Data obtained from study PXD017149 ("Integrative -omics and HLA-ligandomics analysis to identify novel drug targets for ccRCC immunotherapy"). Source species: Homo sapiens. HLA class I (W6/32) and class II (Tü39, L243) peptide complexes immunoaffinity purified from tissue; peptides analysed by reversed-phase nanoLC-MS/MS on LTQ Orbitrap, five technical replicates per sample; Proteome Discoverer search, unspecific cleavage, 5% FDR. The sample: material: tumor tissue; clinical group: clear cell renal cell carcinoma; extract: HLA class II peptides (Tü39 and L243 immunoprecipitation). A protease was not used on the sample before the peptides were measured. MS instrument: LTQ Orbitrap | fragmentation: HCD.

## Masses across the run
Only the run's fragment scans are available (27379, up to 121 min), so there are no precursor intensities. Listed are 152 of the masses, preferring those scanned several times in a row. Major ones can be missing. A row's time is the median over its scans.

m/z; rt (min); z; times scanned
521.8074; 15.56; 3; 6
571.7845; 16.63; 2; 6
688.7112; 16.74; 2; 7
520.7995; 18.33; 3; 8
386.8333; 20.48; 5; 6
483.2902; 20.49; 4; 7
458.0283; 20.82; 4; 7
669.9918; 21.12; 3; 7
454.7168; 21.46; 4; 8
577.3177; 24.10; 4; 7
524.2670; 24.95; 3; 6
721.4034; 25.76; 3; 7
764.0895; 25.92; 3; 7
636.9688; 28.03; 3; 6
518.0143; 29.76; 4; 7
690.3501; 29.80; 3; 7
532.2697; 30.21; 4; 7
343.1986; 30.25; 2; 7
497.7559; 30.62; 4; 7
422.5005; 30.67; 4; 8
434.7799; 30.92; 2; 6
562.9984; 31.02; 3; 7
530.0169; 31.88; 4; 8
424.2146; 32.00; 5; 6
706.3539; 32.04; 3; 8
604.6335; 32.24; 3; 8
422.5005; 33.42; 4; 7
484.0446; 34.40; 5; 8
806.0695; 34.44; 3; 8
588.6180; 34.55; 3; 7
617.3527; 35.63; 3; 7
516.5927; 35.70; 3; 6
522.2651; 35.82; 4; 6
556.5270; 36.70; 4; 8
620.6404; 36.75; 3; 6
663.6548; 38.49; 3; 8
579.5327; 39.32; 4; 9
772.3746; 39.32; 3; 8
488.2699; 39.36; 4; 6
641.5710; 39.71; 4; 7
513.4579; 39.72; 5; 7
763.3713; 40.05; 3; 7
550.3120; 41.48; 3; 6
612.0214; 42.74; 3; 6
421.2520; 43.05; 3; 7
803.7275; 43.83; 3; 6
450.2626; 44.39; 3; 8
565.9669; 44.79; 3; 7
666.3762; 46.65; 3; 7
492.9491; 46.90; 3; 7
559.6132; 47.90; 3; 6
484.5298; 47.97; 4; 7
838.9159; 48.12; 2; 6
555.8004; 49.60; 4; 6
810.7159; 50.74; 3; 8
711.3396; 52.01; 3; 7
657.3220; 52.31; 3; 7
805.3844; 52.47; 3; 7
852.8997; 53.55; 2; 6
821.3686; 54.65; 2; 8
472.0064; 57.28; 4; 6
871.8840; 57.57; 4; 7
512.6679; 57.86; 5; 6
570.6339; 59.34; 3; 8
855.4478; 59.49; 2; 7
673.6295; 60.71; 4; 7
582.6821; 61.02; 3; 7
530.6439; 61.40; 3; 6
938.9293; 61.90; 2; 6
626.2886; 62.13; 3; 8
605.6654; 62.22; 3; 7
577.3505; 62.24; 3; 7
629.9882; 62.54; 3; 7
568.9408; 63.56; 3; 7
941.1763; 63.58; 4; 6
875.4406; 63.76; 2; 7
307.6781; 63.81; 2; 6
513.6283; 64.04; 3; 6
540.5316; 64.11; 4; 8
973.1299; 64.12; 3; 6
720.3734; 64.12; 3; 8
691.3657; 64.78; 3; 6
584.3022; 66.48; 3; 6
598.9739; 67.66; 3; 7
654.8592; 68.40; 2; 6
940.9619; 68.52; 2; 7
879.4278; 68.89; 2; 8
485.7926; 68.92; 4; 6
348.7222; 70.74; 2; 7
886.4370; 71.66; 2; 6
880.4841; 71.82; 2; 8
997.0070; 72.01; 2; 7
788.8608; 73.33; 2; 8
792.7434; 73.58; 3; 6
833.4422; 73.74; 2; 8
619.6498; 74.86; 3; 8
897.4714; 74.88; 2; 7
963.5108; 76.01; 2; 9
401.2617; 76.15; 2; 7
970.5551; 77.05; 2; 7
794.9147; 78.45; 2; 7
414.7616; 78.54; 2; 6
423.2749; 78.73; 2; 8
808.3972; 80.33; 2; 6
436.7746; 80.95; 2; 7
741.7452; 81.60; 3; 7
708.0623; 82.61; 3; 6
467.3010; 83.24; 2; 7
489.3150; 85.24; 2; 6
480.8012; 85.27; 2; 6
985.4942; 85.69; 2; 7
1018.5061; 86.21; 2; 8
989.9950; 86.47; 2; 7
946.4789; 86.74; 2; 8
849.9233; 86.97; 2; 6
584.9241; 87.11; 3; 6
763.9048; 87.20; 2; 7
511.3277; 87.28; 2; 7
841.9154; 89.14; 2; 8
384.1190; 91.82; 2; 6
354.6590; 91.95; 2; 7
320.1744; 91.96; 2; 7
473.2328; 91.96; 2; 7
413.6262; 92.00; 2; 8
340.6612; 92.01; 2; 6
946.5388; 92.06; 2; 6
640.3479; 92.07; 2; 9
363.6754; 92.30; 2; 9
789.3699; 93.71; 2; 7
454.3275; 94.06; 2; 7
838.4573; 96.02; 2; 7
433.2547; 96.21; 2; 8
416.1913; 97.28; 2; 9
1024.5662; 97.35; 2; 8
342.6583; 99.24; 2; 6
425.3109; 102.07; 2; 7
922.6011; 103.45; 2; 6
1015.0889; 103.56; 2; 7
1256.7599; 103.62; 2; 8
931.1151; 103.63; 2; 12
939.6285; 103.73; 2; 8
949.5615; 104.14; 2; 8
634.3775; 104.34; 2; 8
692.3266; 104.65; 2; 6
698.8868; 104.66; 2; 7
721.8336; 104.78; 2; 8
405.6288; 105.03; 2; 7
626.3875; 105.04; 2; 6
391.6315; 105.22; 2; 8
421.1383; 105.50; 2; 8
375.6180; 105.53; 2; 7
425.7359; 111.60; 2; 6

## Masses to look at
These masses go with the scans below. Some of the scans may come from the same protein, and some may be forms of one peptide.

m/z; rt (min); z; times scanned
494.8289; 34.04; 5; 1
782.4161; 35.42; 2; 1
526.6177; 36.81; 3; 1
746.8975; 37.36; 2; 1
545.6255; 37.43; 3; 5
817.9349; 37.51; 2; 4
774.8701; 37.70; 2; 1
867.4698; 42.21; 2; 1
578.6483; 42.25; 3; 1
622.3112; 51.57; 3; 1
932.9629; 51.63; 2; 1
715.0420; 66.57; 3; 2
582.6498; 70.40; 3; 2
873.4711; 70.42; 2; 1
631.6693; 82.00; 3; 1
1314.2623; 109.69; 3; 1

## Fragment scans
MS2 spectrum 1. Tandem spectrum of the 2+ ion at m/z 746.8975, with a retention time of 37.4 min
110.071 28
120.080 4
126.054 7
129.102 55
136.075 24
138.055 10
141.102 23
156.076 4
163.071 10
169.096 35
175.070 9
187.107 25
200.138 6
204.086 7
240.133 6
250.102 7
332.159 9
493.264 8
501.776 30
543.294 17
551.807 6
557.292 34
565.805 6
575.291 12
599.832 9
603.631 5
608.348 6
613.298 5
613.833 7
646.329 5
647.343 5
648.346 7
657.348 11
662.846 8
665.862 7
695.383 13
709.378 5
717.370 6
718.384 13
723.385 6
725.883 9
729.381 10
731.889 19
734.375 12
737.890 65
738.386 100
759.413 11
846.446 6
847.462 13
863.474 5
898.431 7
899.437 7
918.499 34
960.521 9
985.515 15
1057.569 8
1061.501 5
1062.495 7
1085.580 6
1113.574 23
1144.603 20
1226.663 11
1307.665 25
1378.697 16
Peak labels:
136.08	Imm-Y
141.10	a2
163.07	y2
169.10	b2
175.07	SS internal
250.10	y3
332.16	b3
493.26	b9-NH3++
501.78	b9++
565.81	b10++
575.29	b5
613.83	b11-NH3++
646.33	b6
647.34	y6
657.35	b12-NH3++
662.85	y12++
665.86	b12++
709.38	b13++
734.38	y7
737.89	precursor-H2O++
738.39	precursor-NH3++
759.41	b7
846.45	b8
847.46	y8
918.50	y9
985.52	b9-NH3
1057.57	y10-NH3
1113.57	b10-NH3
1144.60	y11-NH3
1226.66	b11-NH3
1307.67	y12-NH3
1378.70	y13-NH3
Match: PAYSRALSRQLSSG [confident, 99%]
Source protein: Heat shock protein beta-1 (HSPB1, P04792)

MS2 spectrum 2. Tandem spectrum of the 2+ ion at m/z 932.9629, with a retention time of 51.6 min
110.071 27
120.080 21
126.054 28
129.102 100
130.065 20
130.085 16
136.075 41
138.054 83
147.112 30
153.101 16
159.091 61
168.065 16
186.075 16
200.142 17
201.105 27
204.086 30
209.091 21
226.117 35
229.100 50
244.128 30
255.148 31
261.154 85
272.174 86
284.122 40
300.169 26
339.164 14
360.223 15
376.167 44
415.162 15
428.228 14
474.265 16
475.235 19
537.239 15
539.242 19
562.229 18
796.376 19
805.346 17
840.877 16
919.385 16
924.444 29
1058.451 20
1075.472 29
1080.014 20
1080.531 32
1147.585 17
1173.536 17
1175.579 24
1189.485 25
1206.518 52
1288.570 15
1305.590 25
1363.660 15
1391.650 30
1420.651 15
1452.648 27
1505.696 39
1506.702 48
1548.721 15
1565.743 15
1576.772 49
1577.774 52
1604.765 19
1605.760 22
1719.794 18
Peak labels:
129.10	y1-H2O
130.09	y1-NH3
136.08	Imm-Y
147.11	y1
159.09	Imm-W
244.13	y2-NH3
261.15	y2
272.17	a2
300.17	b2
360.22	y3
428.23	b3
474.27	y4
924.44	y8
1080.53	y9
1147.59	a9
1175.58	b9
1363.66	a11
1391.65	b11
1505.70	b12
1506.70	b12 iso1
1548.72	y13-NH3
1565.74	y13
1576.77	a13
1577.77	a13 iso1
1604.77	b13
1605.76	b13 iso1
Match: WLQEIDRYASENVNK [confident, 99%]
Source protein: Ras-related protein Rab-1A (RAB1A, P62820) (or a close relative)
Probable second peptide in the scan: DAPMFVMGVNHEKYDN, charge 2, m/z 933.91; its peaks: b3 284.12, b4 415.16, y4 539.24, b5 562.23, y6 805.35, y7 919.39, y9 1075.47, y10 1206.52, y11 1305.59, y12 1452.65

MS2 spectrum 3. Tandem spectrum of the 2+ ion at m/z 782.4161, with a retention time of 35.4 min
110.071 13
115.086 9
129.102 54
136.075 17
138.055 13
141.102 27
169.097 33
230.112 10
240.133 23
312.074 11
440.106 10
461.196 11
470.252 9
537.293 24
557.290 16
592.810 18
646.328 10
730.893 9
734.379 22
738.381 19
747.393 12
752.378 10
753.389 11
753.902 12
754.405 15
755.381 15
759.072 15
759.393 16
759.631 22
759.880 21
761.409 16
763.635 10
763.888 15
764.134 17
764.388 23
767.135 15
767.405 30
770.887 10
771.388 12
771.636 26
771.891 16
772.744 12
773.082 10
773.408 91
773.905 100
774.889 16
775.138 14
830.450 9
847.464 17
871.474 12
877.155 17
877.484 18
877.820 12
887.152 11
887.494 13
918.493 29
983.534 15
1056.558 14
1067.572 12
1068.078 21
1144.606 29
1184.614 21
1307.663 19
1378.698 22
Relative to scan 1, the neutral mass is about 71.04 Da heavier. The peaks in common include scan 1's y7, y8 and y9. Moved by the same mass, divided by the ion's charge: that scan's b2 to 240.13 (b3 here), b5 to 646.33 (b6 here), b7 to 830.45 (b8 here), b9++ to 537.29 (b10++ here).
Peak labels:
136.08	Imm-Y
141.10	a2
169.10	b2
240.13	b3
537.29	b10++
592.81	b11-NH3++
646.33	b6
734.38	y7
738.38	y14-NH3++
773.41	precursor-H2O++
773.91	precursor-NH3++
830.45	b8
847.46	y8
918.49	y9
1056.56	b10-NH3
1144.61	y11-NH3
1184.61	b11-NH3
1307.66	y12-NH3
1378.70	y13-NH3
Match: APAYSRALSRQLSSG [fairly confident, 90%]
Source protein: Heat shock protein beta-1 (HSPB1, P04792)

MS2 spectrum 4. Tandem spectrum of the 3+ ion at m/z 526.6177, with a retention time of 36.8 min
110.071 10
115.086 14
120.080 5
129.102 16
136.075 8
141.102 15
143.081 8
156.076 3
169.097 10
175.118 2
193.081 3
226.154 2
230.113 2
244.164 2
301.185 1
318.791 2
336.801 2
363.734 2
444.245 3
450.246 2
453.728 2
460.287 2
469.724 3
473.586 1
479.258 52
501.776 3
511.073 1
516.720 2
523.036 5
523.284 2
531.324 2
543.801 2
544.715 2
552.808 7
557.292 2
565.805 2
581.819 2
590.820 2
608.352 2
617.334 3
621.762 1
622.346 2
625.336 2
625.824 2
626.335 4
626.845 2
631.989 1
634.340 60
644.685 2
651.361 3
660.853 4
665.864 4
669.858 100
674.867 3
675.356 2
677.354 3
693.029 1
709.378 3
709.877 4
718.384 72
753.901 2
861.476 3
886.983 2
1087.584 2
Peak labels:
115.09	a2
136.08	Imm-Y
141.10	AP-CO internal
143.08	b2
169.10	AP internal
193.08	y2
479.26	y13+++
543.80	y10-H2O++
552.81	y10++
625.34	y11-H2O++
625.82	y11-NH3++
634.34	y11++
660.85	y12-H2O++
669.86	y12++
677.35	y6
709.38	y13-H2O++
709.88	y13-NH3++
718.38	y13++
753.90	y14++
861.48	y8
1087.58	y10-NH3
Match: AAPAYSRALSRQLSS [confident, 99%]
Source protein: Heat shock protein beta-1 (HSPB1, P04792)

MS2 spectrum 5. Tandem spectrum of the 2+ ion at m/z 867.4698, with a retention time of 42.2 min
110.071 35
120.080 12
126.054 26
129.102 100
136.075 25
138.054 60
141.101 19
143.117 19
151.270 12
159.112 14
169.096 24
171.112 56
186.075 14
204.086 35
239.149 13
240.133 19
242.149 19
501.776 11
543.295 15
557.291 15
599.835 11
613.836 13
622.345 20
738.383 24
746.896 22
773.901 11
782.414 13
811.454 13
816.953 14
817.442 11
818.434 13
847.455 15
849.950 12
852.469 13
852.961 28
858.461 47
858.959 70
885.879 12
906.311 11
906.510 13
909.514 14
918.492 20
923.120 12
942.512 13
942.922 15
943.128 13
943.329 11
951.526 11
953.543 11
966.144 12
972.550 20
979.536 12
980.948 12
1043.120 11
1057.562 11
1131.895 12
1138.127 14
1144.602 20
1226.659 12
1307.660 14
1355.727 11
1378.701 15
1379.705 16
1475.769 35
Relative to scan 3, the neutral mass is about 170.11 Da heavier. The peaks in common include that scan's y8 and y9. Shifted by that mass, divided by the ion's charge: that scan's b10++ to 622.35 (b12++ here).
Peak labels:
136.08	Imm-Y
143.12	a2
171.11	b2
240.13	AAP internal
242.15	b3
613.84	b12-NH3++
622.35	b12++
738.38	y14-NH3++
746.90	y14++
773.90	y15-NH3++
782.41	y15++
847.46	y8
858.46	precursor-H2O++
858.96	precursor-NH3++
918.49	y9
1057.56	y10-NH3
1144.60	y11-NH3
1226.66	b12-NH3
1307.66	y12-NH3
1378.70	y13-NH3
1379.71	y13-NH3 iso1
1475.77	y14-NH3
Match: VAAPAYSRALSRQLSSG [fairly confident, 90%]
Source protein: Heat shock protein beta-1 (HSPB1, P04792)

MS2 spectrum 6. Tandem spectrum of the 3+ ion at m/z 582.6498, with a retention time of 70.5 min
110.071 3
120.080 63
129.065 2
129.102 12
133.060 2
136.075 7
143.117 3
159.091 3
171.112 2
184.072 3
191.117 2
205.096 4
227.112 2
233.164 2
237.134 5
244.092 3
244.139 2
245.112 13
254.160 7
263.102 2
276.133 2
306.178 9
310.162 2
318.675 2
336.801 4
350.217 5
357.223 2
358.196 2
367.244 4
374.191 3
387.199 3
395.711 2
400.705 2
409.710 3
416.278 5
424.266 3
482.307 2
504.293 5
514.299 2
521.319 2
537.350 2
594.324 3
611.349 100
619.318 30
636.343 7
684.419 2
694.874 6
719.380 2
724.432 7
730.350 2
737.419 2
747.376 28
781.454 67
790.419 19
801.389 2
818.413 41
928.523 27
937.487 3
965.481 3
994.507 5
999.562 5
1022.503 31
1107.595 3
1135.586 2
Peak labels:
120.08	Imm-F
143.12	GL-CO internal
171.11	GL internal
205.10	FG internal
227.11	b2-NH3
244.09	DQ internal
244.14	b2
245.11	y2
254.16	PR internal
263.10	FD internal
276.13	AFG internal
306.18	y5++
310.16	b5++
357.22	b3
358.20	y3
367.24	LPR internal
374.19	b6++
400.71	b7-H2O++
409.71	b7++
424.27	GLPR internal
504.29	b4
514.30	y4
594.32	y5-NH3
611.35	y5
619.32	b5
694.87	b12++
719.38	a6
724.43	y6
730.35	b6-NH3
747.38	b6
781.45	y7
790.42	a7
801.39	b7-NH3
818.41	b7
928.52	y8
937.49	a8
965.48	b8
994.51	a9
999.56	y9
1022.50	b9
1107.60	a10
1135.59	b10
Match: SRLFDQAFGLPRLPE [confident, 99%]
Source protein: Heat shock protein beta-1 (HSPB1, P04792)

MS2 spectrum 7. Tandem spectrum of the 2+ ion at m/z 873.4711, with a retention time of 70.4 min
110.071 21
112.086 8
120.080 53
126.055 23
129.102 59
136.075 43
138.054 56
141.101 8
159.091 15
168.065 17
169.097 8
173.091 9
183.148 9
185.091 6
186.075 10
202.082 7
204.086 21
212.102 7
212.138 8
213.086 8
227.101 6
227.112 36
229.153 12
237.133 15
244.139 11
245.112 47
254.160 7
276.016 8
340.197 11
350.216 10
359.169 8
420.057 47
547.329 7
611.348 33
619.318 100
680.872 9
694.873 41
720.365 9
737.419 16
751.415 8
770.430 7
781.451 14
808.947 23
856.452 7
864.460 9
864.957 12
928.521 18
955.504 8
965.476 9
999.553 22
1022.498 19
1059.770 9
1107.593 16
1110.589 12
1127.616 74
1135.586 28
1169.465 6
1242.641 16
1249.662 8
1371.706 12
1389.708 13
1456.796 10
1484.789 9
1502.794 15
The same neutral mass as scan 6, at another charge and at about the same time. The peaks in common include that scan's b9, b10, b12++, y2, y5, y7, y8 and y9.
Peak labels:
112.09	Imm-R-NH3
120.08	Imm-F
227.10	y2-H2O
227.11	b2-NH3
244.14	b2
245.11	y2
254.16	PR internal
340.20	b3-NH3
611.35	y5
619.32	b5
694.87	b12++
751.42	b13++
781.45	y7
864.46	precursor-H2O++
864.96	precursor-NH3++
928.52	y8
965.48	b8
999.55	y9
1022.50	b9
1107.59	a10
1110.59	y10-NH3
1127.62	y10
1135.59	b10
1242.64	y11
1371.71	b12-NH3
1389.71	y12
1484.79	b13-NH3
1502.79	y13
Match: SRLFDQAFGLPRLPE [confident, 99%]
Source protein: Heat shock protein beta-1 (HSPB1, P04792)

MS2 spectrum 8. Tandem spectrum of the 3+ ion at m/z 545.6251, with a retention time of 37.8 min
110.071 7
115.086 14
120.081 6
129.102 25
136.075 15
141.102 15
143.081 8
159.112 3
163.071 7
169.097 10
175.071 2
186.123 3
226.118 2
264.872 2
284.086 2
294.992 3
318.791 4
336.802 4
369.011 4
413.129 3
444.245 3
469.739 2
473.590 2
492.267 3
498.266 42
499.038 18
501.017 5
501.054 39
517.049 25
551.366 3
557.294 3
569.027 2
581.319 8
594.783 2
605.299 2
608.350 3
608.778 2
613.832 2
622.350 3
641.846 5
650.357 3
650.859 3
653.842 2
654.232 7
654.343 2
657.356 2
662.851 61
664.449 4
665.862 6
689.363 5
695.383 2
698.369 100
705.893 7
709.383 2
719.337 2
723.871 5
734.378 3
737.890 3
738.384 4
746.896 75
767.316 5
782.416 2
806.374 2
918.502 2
Relative to scan 4, the neutral mass is about 57.02 Da heavier. Recurring here: that scan's b2. Moved by the same mass, divided by the ion's charge: that scan's y6 to 734.38 (y7 here), y8 to 918.50 (y9 here), y10++ to 581.32 (y11++ here), y11++ to 662.85 (y12++ here), y12++ to 698.37 (y13++ here).
Peak labels:
115.09	a2
136.08	Imm-Y
141.10	AP-CO internal
143.08	b2
163.07	y2
169.10	AP internal
175.07	SS internal
498.27	y14+++
581.32	y11++
653.84	y12-H2O++
654.34	y12-NH3++
662.85	y12++
689.36	y13-H2O++
698.37	y13++
734.38	y7
737.89	y14-H2O++
738.38	y14-NH3++
746.90	y14++
782.42	y15++
918.50	y9
Match: AAPAYSRALSRQLSSG [confident, 99%]
Source protein: Heat shock protein beta-1 (HSPB1, P04792)

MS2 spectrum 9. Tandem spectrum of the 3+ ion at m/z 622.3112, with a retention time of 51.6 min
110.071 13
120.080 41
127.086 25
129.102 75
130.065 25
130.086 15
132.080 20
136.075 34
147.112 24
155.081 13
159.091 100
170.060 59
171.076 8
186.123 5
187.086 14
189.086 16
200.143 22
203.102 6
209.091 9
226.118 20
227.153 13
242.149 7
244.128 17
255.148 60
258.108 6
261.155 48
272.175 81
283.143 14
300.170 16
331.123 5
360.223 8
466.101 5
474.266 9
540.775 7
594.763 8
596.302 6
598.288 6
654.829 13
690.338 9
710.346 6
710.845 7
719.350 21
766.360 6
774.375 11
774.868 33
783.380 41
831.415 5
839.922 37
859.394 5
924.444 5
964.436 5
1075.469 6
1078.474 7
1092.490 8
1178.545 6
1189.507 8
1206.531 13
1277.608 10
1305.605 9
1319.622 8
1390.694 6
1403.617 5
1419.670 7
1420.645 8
Same neutral mass as scan 2, at another charge and at about the same time. Shared peaks include scan 2's b2, y1, y2, y3, y4 and y8.
Peak labels:
129.10	y1-H2O
130.09	y1-NH3
136.08	Imm-Y
147.11	y1
159.09	Imm-W
242.15	LQ internal
244.13	y2-NH3
258.11	QE internal
261.16	y2
272.18	a2
300.17	b2
331.12	SEN internal
360.22	y3
474.27	y4
540.78	y9++
598.29	y10++
654.83	y11++
690.34	y6
710.35	y12-H2O++
710.85	y12-H2O++ iso1
719.35	y12++
774.38	y13-H2O++
774.87	y13-NH3++
783.38	y13++
831.42	y14-NH3++
839.92	y14++
924.44	y8
1178.55	y10-NH3
1419.67	y12-H2O
Match: WLQEIDRYASENVNK [confident, 99%]
Source protein: Ras-related protein Rab-1A (RAB1A, P62820) (or a close relative)

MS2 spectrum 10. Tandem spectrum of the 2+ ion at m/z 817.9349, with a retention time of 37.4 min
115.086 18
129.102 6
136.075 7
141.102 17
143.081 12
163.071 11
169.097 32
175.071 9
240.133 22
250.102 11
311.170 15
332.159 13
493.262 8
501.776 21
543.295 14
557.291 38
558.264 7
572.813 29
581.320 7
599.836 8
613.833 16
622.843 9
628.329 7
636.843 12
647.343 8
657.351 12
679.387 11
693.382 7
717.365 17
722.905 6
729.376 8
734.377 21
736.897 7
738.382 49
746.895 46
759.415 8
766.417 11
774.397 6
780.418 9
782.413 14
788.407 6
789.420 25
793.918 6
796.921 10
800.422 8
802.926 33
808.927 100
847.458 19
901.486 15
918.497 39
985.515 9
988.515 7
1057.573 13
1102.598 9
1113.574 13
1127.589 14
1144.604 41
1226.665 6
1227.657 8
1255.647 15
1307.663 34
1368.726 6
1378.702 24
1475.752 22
Same neutral mass as scan 8, in a different charge state and at about the same time. Recurring here: that scan's b2, y2, y7, y9, y11++, y14++ and y15++.
Peak labels:
115.09	a2
136.08	Imm-Y
141.10	AP-CO internal
143.08	b2
163.07	y2
169.10	AP internal
175.07	SS internal
240.13	b3
250.10	y3
311.17	b4
332.16	PAY internal
572.81	b11++
581.32	y11++
628.33	b12-NH3++
636.84	b12++
647.34	y6
693.38	b13++
717.37	b7
734.38	y7
736.90	b14++
738.38	y14-NH3++
746.90	y14++
780.42	b15++
782.41	y15++
788.41	b8
808.93	precursor-H2O++
847.46	y8
901.49	b9
918.50	y9
988.52	b10
1057.57	y10-NH3
1127.59	b11-NH3
1255.65	b12-NH3
1307.66	y12-NH3
1368.73	b13-NH3
1378.70	y13-NH3
1475.75	y14-NH3
Match: AAPAYSRALSRQLSSG [confident, 99%]
Source protein: Heat shock protein beta-1 (HSPB1, P04792)

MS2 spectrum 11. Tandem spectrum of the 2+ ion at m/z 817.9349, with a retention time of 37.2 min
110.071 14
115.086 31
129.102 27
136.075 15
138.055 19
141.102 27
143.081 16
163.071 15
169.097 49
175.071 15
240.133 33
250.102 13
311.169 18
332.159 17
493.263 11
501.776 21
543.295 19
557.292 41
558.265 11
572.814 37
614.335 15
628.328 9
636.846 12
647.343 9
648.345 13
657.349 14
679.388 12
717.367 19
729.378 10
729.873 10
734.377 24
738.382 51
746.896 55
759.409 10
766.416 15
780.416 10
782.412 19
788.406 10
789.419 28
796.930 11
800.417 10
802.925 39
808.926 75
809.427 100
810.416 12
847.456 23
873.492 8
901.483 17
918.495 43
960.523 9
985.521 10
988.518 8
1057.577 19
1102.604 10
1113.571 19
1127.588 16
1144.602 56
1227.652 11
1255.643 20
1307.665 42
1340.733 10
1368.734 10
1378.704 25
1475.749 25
The same precursor as scan 10 and at about the same time. Shared peaks include scan 10's y2, y3, y6, y7, y8, y9, y14++ and y15++.
Peak labels:
115.09	a2
136.08	Imm-Y
141.10	AP-CO internal
143.08	b2
163.07	y2
169.10	AP internal
175.07	SS internal
240.13	b3
250.10	y3
311.17	b4
332.16	PAY internal
572.81	b11++
628.33	b12-NH3++
636.85	b12++
647.34	y6
717.37	b7
734.38	y7
738.38	y14-NH3++
746.90	y14++
780.42	b15++
782.41	y15++
788.41	b8
808.93	precursor-H2O++
809.43	precursor-NH3++
847.46	y8
873.49	a9
901.48	b9
918.50	y9
960.52	a10
988.52	b10
1057.58	y10-NH3
1127.59	b11-NH3
1144.60	b11
1255.64	b12-NH3
1307.67	y12-NH3
1368.73	b13-NH3
1378.70	y13-NH3
1475.75	y14-NH3
Match: AAPAYSRALSRQLSSG [confident, 99%]
Source protein: Heat shock protein beta-1 (HSPB1, P04792)

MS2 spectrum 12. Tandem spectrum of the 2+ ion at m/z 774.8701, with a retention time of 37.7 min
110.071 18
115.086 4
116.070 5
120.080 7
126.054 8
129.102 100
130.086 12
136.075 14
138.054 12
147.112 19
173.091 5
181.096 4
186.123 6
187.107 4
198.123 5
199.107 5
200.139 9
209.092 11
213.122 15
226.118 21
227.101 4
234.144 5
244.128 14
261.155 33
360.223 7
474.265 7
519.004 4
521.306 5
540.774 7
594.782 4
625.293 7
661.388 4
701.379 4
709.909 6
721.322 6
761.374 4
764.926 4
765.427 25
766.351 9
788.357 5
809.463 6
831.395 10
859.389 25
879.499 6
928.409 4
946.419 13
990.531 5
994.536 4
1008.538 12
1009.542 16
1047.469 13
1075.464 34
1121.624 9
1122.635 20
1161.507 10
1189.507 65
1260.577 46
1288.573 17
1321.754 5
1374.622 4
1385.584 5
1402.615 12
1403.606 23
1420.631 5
Compared with scan 2, the neutral mass is about 316.19 Da lighter. Shared peaks include that scan's y1, y2, y3 and y4. Moved by the same mass: scan 2's b9 to 859.39 (b7 here), b11 to 1075.46 (b9 here), b12 to 1189.51 (b10 here), b13 to 1288.57 (b11 here).
Peak labels:
129.10	y1-H2O
130.09	y1-NH3
136.08	Imm-Y
147.11	y1
244.13	y2-NH3
261.16	y2
360.22	y3
474.27	y4
540.77	y9++
625.29	b5
761.37	y7
766.35	precursor-NH3++
788.36	b6
831.40	a7
859.39	b7
928.41	b8-H2O
946.42	b8
1047.47	a9
1075.46	b9
1161.51	a10
1189.51	b10
1260.58	a11
1288.57	b11
1374.62	a12
1385.58	b12-NH3
1402.62	b12
Match: (pyro)-QEIDRYASENVNK [confident, 99%]
Source protein: Ras-related protein Rab-1A (RAB1A, P62820) (or a close relative)

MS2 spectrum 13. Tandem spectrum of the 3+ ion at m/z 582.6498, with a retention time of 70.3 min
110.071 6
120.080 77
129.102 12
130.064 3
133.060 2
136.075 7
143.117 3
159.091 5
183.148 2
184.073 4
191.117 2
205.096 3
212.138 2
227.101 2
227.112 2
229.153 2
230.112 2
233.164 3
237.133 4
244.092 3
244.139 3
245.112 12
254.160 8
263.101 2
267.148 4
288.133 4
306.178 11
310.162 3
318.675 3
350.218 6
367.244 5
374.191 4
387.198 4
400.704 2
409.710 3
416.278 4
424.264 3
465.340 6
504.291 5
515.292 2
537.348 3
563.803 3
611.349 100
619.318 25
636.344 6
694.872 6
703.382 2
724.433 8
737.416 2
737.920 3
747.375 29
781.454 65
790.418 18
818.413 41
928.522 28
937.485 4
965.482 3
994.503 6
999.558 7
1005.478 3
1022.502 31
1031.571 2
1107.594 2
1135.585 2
The same precursor as scan 6 and at about the same time. Recurring here: that scan's b12++, y2, y5, y5++, y6, y7, y8 and y9.
Peak labels:
120.08	Imm-F
205.10	FG internal
227.10	y2-H2O
227.11	b2-NH3
244.09	DQ internal
244.14	b2
245.11	y2
254.16	PR internal
263.10	FD internal
306.18	y5++
310.16	b5++
367.24	LPR internal
374.19	b6++
400.70	b7-H2O++
409.71	b7++
424.26	GLPR internal
504.29	b4
611.35	y5
619.32	b5
694.87	b12++
724.43	y6
747.38	b6
781.45	y7
790.42	a7
818.41	b7
928.52	y8
937.49	a8
965.48	b8
994.50	a9
999.56	y9
1005.48	b9-NH3
1022.50	b9
1107.59	a10
1135.59	b10
Match: SRLFDQAFGLPRLPE [confident, 99%]
Source protein: Heat shock protein beta-1 (HSPB1, P04792)

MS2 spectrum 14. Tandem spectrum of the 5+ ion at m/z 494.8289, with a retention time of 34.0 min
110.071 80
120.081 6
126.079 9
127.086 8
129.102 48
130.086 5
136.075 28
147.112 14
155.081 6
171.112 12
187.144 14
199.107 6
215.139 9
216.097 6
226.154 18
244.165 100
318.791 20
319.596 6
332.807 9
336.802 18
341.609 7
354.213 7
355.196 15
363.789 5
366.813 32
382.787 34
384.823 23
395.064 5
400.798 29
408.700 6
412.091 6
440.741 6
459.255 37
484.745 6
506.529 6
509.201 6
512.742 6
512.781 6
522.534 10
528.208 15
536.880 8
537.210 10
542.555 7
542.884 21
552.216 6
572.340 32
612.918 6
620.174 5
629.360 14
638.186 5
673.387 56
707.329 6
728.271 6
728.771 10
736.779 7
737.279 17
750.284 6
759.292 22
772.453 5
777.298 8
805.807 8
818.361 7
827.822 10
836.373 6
Peak labels:
129.10	y1-H2O
130.09	y1-NH3
147.11	y1
226.15	y2-H2O
244.17	y2
459.26	b4
Match: KTQTEMEPQPETEPEMEPNPK [tentative, 60%]; or something unlisted [tentative, 40%]
Source protein: Testis anion transporter 1 (SLC26A8, Q96RN1), if the peptide is right

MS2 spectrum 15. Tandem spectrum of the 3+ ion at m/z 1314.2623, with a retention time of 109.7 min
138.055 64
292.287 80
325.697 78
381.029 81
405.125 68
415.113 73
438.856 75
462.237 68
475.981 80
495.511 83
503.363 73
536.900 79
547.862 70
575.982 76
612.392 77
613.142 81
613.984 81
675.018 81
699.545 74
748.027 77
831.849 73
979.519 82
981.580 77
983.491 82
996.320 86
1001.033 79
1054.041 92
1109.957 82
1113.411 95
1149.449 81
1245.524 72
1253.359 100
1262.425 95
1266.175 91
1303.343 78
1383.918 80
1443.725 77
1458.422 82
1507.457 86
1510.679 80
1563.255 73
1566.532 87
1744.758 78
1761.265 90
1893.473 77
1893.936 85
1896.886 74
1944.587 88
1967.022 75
Peak labels: no ion series assigned
Match: none found

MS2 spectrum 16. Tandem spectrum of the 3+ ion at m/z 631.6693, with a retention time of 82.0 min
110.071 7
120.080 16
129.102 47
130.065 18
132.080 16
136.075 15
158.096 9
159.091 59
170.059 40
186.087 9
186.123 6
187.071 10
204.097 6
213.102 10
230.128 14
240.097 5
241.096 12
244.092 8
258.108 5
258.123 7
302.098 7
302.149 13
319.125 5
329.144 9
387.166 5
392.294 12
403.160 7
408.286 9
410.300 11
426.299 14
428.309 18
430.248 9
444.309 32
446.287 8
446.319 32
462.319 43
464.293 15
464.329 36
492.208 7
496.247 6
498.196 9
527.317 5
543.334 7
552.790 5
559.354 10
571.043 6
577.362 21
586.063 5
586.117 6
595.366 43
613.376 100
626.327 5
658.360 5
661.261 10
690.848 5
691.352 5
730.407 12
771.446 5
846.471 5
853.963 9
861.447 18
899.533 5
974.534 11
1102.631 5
Peak labels:
136.08	Imm-Y
159.09	Imm-W
186.09	y2-H2O
187.07	y2-NH3
204.10	y2
230.13	a2
258.12	b2
302.10	y3-NH3
319.13	y3
329.14	AEQ internal
387.17	b3
430.25	KIMG internal
492.21	AEQY internal
498.20	b4-NH3
661.26	b5-NH3
730.41	y7
853.96	y15++
861.45	y8
974.53	y9
1102.63	y10
Match: WAEQYLKIMGKILDQG [confident, 99%]
Source protein: Endoplasmic reticulum resident protein 29 (ERP29, P30040)

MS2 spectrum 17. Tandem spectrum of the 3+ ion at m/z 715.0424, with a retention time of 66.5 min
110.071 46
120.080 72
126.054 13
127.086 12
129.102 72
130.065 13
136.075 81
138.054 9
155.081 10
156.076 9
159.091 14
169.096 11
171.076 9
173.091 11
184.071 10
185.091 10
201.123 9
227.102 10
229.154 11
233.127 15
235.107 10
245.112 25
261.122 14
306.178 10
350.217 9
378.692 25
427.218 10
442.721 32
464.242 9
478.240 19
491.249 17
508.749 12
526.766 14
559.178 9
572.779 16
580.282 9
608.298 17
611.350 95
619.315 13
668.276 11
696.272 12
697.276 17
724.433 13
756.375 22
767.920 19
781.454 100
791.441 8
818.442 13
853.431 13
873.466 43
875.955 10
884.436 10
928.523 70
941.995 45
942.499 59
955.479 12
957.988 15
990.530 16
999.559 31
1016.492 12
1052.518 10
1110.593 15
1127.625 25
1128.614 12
Compared with scan 7, the neutral mass is about 397.18 Da heavier. Recurring here: scan 7's y2, y5, y7, y8, y9 and y10. Moved by the same mass: that scan's b5 to 1016.49 (b8 here).
Peak labels:
110.07	Imm-H
120.08	Imm-F
136.08	Imm-Y
227.10	y2-H2O
233.13	a2
245.11	y2
261.12	b2
306.18	y5++
442.72	b7-NH3++
508.75	b8++
572.78	b9++
608.30	b10++
611.35	y5
724.43	y6
781.45	y7
873.47	y15++
884.44	b7-NH3
928.52	y8
942.00	y16++
942.50	y16++ iso1
990.53	y17++
999.56	y9
1016.49	b8
1110.59	y10-NH3
1127.63	y10
Match: YPHSRLFDQAFGLPRLPE [confident, 99%]
Source protein: Heat shock protein beta-1 (HSPB1, P04792)

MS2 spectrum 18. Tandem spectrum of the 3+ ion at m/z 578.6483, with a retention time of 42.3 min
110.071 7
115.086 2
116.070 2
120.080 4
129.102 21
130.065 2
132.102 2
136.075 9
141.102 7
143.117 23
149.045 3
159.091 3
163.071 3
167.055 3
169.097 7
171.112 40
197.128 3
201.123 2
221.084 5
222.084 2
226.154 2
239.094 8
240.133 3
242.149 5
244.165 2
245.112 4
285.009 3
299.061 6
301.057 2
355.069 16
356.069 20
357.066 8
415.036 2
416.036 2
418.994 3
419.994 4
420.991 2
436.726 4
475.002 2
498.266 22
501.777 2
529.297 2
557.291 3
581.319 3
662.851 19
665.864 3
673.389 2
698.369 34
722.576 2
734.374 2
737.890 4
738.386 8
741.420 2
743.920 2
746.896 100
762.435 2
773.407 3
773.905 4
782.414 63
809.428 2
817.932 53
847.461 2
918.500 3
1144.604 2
Same neutral mass as scan 5, at another charge and at about the same time. Recurring here: that scan's b2, b3, y8, y9, y14++ and y15++.
Peak labels:
136.08	Imm-Y
141.10	AP-CO internal
143.12	a2
163.07	y2
169.10	AP internal
171.11	b2
201.12	LS internal
240.13	AAP internal
242.15	b3
498.27	y14+++
581.32	y11++
662.85	y12++
698.37	y13++
734.37	y7
737.89	y14-H2O++
738.39	y14-NH3++
746.90	y14++
773.41	y15-H2O++
773.91	y15-NH3++
782.41	y15++
817.93	y16++
847.46	y8
918.50	y9
1144.60	y11-NH3
Match: VAAPAYSRALSRQLSSG [confident, 99%]
Source protein: Heat shock protein beta-1 (HSPB1, P04792)

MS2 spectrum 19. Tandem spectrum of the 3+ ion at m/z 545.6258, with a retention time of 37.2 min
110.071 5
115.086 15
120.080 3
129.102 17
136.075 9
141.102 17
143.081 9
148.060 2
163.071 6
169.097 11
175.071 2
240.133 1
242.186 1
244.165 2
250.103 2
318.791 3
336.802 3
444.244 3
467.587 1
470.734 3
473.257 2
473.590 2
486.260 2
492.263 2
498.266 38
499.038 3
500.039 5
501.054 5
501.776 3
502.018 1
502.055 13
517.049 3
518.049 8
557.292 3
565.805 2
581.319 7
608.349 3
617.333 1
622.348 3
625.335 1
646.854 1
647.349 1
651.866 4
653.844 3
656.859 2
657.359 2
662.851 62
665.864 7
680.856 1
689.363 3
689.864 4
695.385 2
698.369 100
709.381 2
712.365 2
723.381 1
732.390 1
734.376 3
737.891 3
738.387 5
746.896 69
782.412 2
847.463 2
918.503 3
The same neutral mass as scan 10, at another charge and at about the same time. The peaks in common include scan 10's y3, y6, y7, y8, y9, y11++, y14++ and y15++.
Peak labels:
115.09	a2
136.08	Imm-Y
141.10	AP-CO internal
143.08	b2
163.07	y2
169.10	AP internal
175.07	SS internal
240.13	b3
250.10	y3
498.27	y14+++
581.32	y11++
647.35	y6
653.84	y12-H2O++
662.85	y12++
689.36	y13-H2O++
689.86	y13-H2O++ iso1
698.37	y13++
734.38	y7
737.89	y14-H2O++
738.39	y14-NH3++
746.90	y14++
782.41	y15++
847.46	y8
918.50	y9
Match: AAPAYSRALSRQLSSG [confident, 99%]
Source protein: Heat shock protein beta-1 (HSPB1, P04792)

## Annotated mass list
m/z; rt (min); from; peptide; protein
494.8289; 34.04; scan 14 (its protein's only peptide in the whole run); KTQTEMEPQPETEPEMEPNPK (uncertain); SLC26A8, if the peptide is right (rests on one peptide)
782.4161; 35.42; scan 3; APAYSRALSRQLSSG; HSPB1
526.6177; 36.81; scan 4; AAPAYSRALSRQLSS; HSPB1
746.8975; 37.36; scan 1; PAYSRALSRQLSSG; HSPB1
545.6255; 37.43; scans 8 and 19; AAPAYSRALSRQLSSG; HSPB1
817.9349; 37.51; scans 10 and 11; AAPAYSRALSRQLSSG; HSPB1
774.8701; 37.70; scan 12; (pyro)-QEIDRYASENVNK; RAB1A (or a close relative)
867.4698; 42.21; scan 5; VAAPAYSRALSRQLSSG; HSPB1
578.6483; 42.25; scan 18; VAAPAYSRALSRQLSSG; HSPB1
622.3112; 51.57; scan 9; WLQEIDRYASENVNK; RAB1A (or a close relative)
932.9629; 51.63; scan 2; WLQEIDRYASENVNK; RAB1A (or a close relative)
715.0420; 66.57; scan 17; YPHSRLFDQAFGLPRLPE; HSPB1
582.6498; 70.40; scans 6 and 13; SRLFDQAFGLPRLPE; HSPB1
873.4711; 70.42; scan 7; SRLFDQAFGLPRLPE; HSPB1
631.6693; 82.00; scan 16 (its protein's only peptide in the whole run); WAEQYLKIMGKILDQG; ERP29 (rests on one peptide)
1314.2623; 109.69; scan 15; unknown; -

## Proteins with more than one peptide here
- Scans 1, 3, 4, 5, 6, 7, 8, 10, 11, 13, 17, 18 and 19: 7 peptides of Heat shock protein beta-1 (HSPB1, P04792). These scans cover residues 23-40 and 68-84 of its 205 residues.
- Scans 2, 9 and 12: 2 peptides of Ras-related protein Rab-1A (RAB1A, P62820). These scans cover residues 105-119 of its 205 residues. Each could also come from a close relative.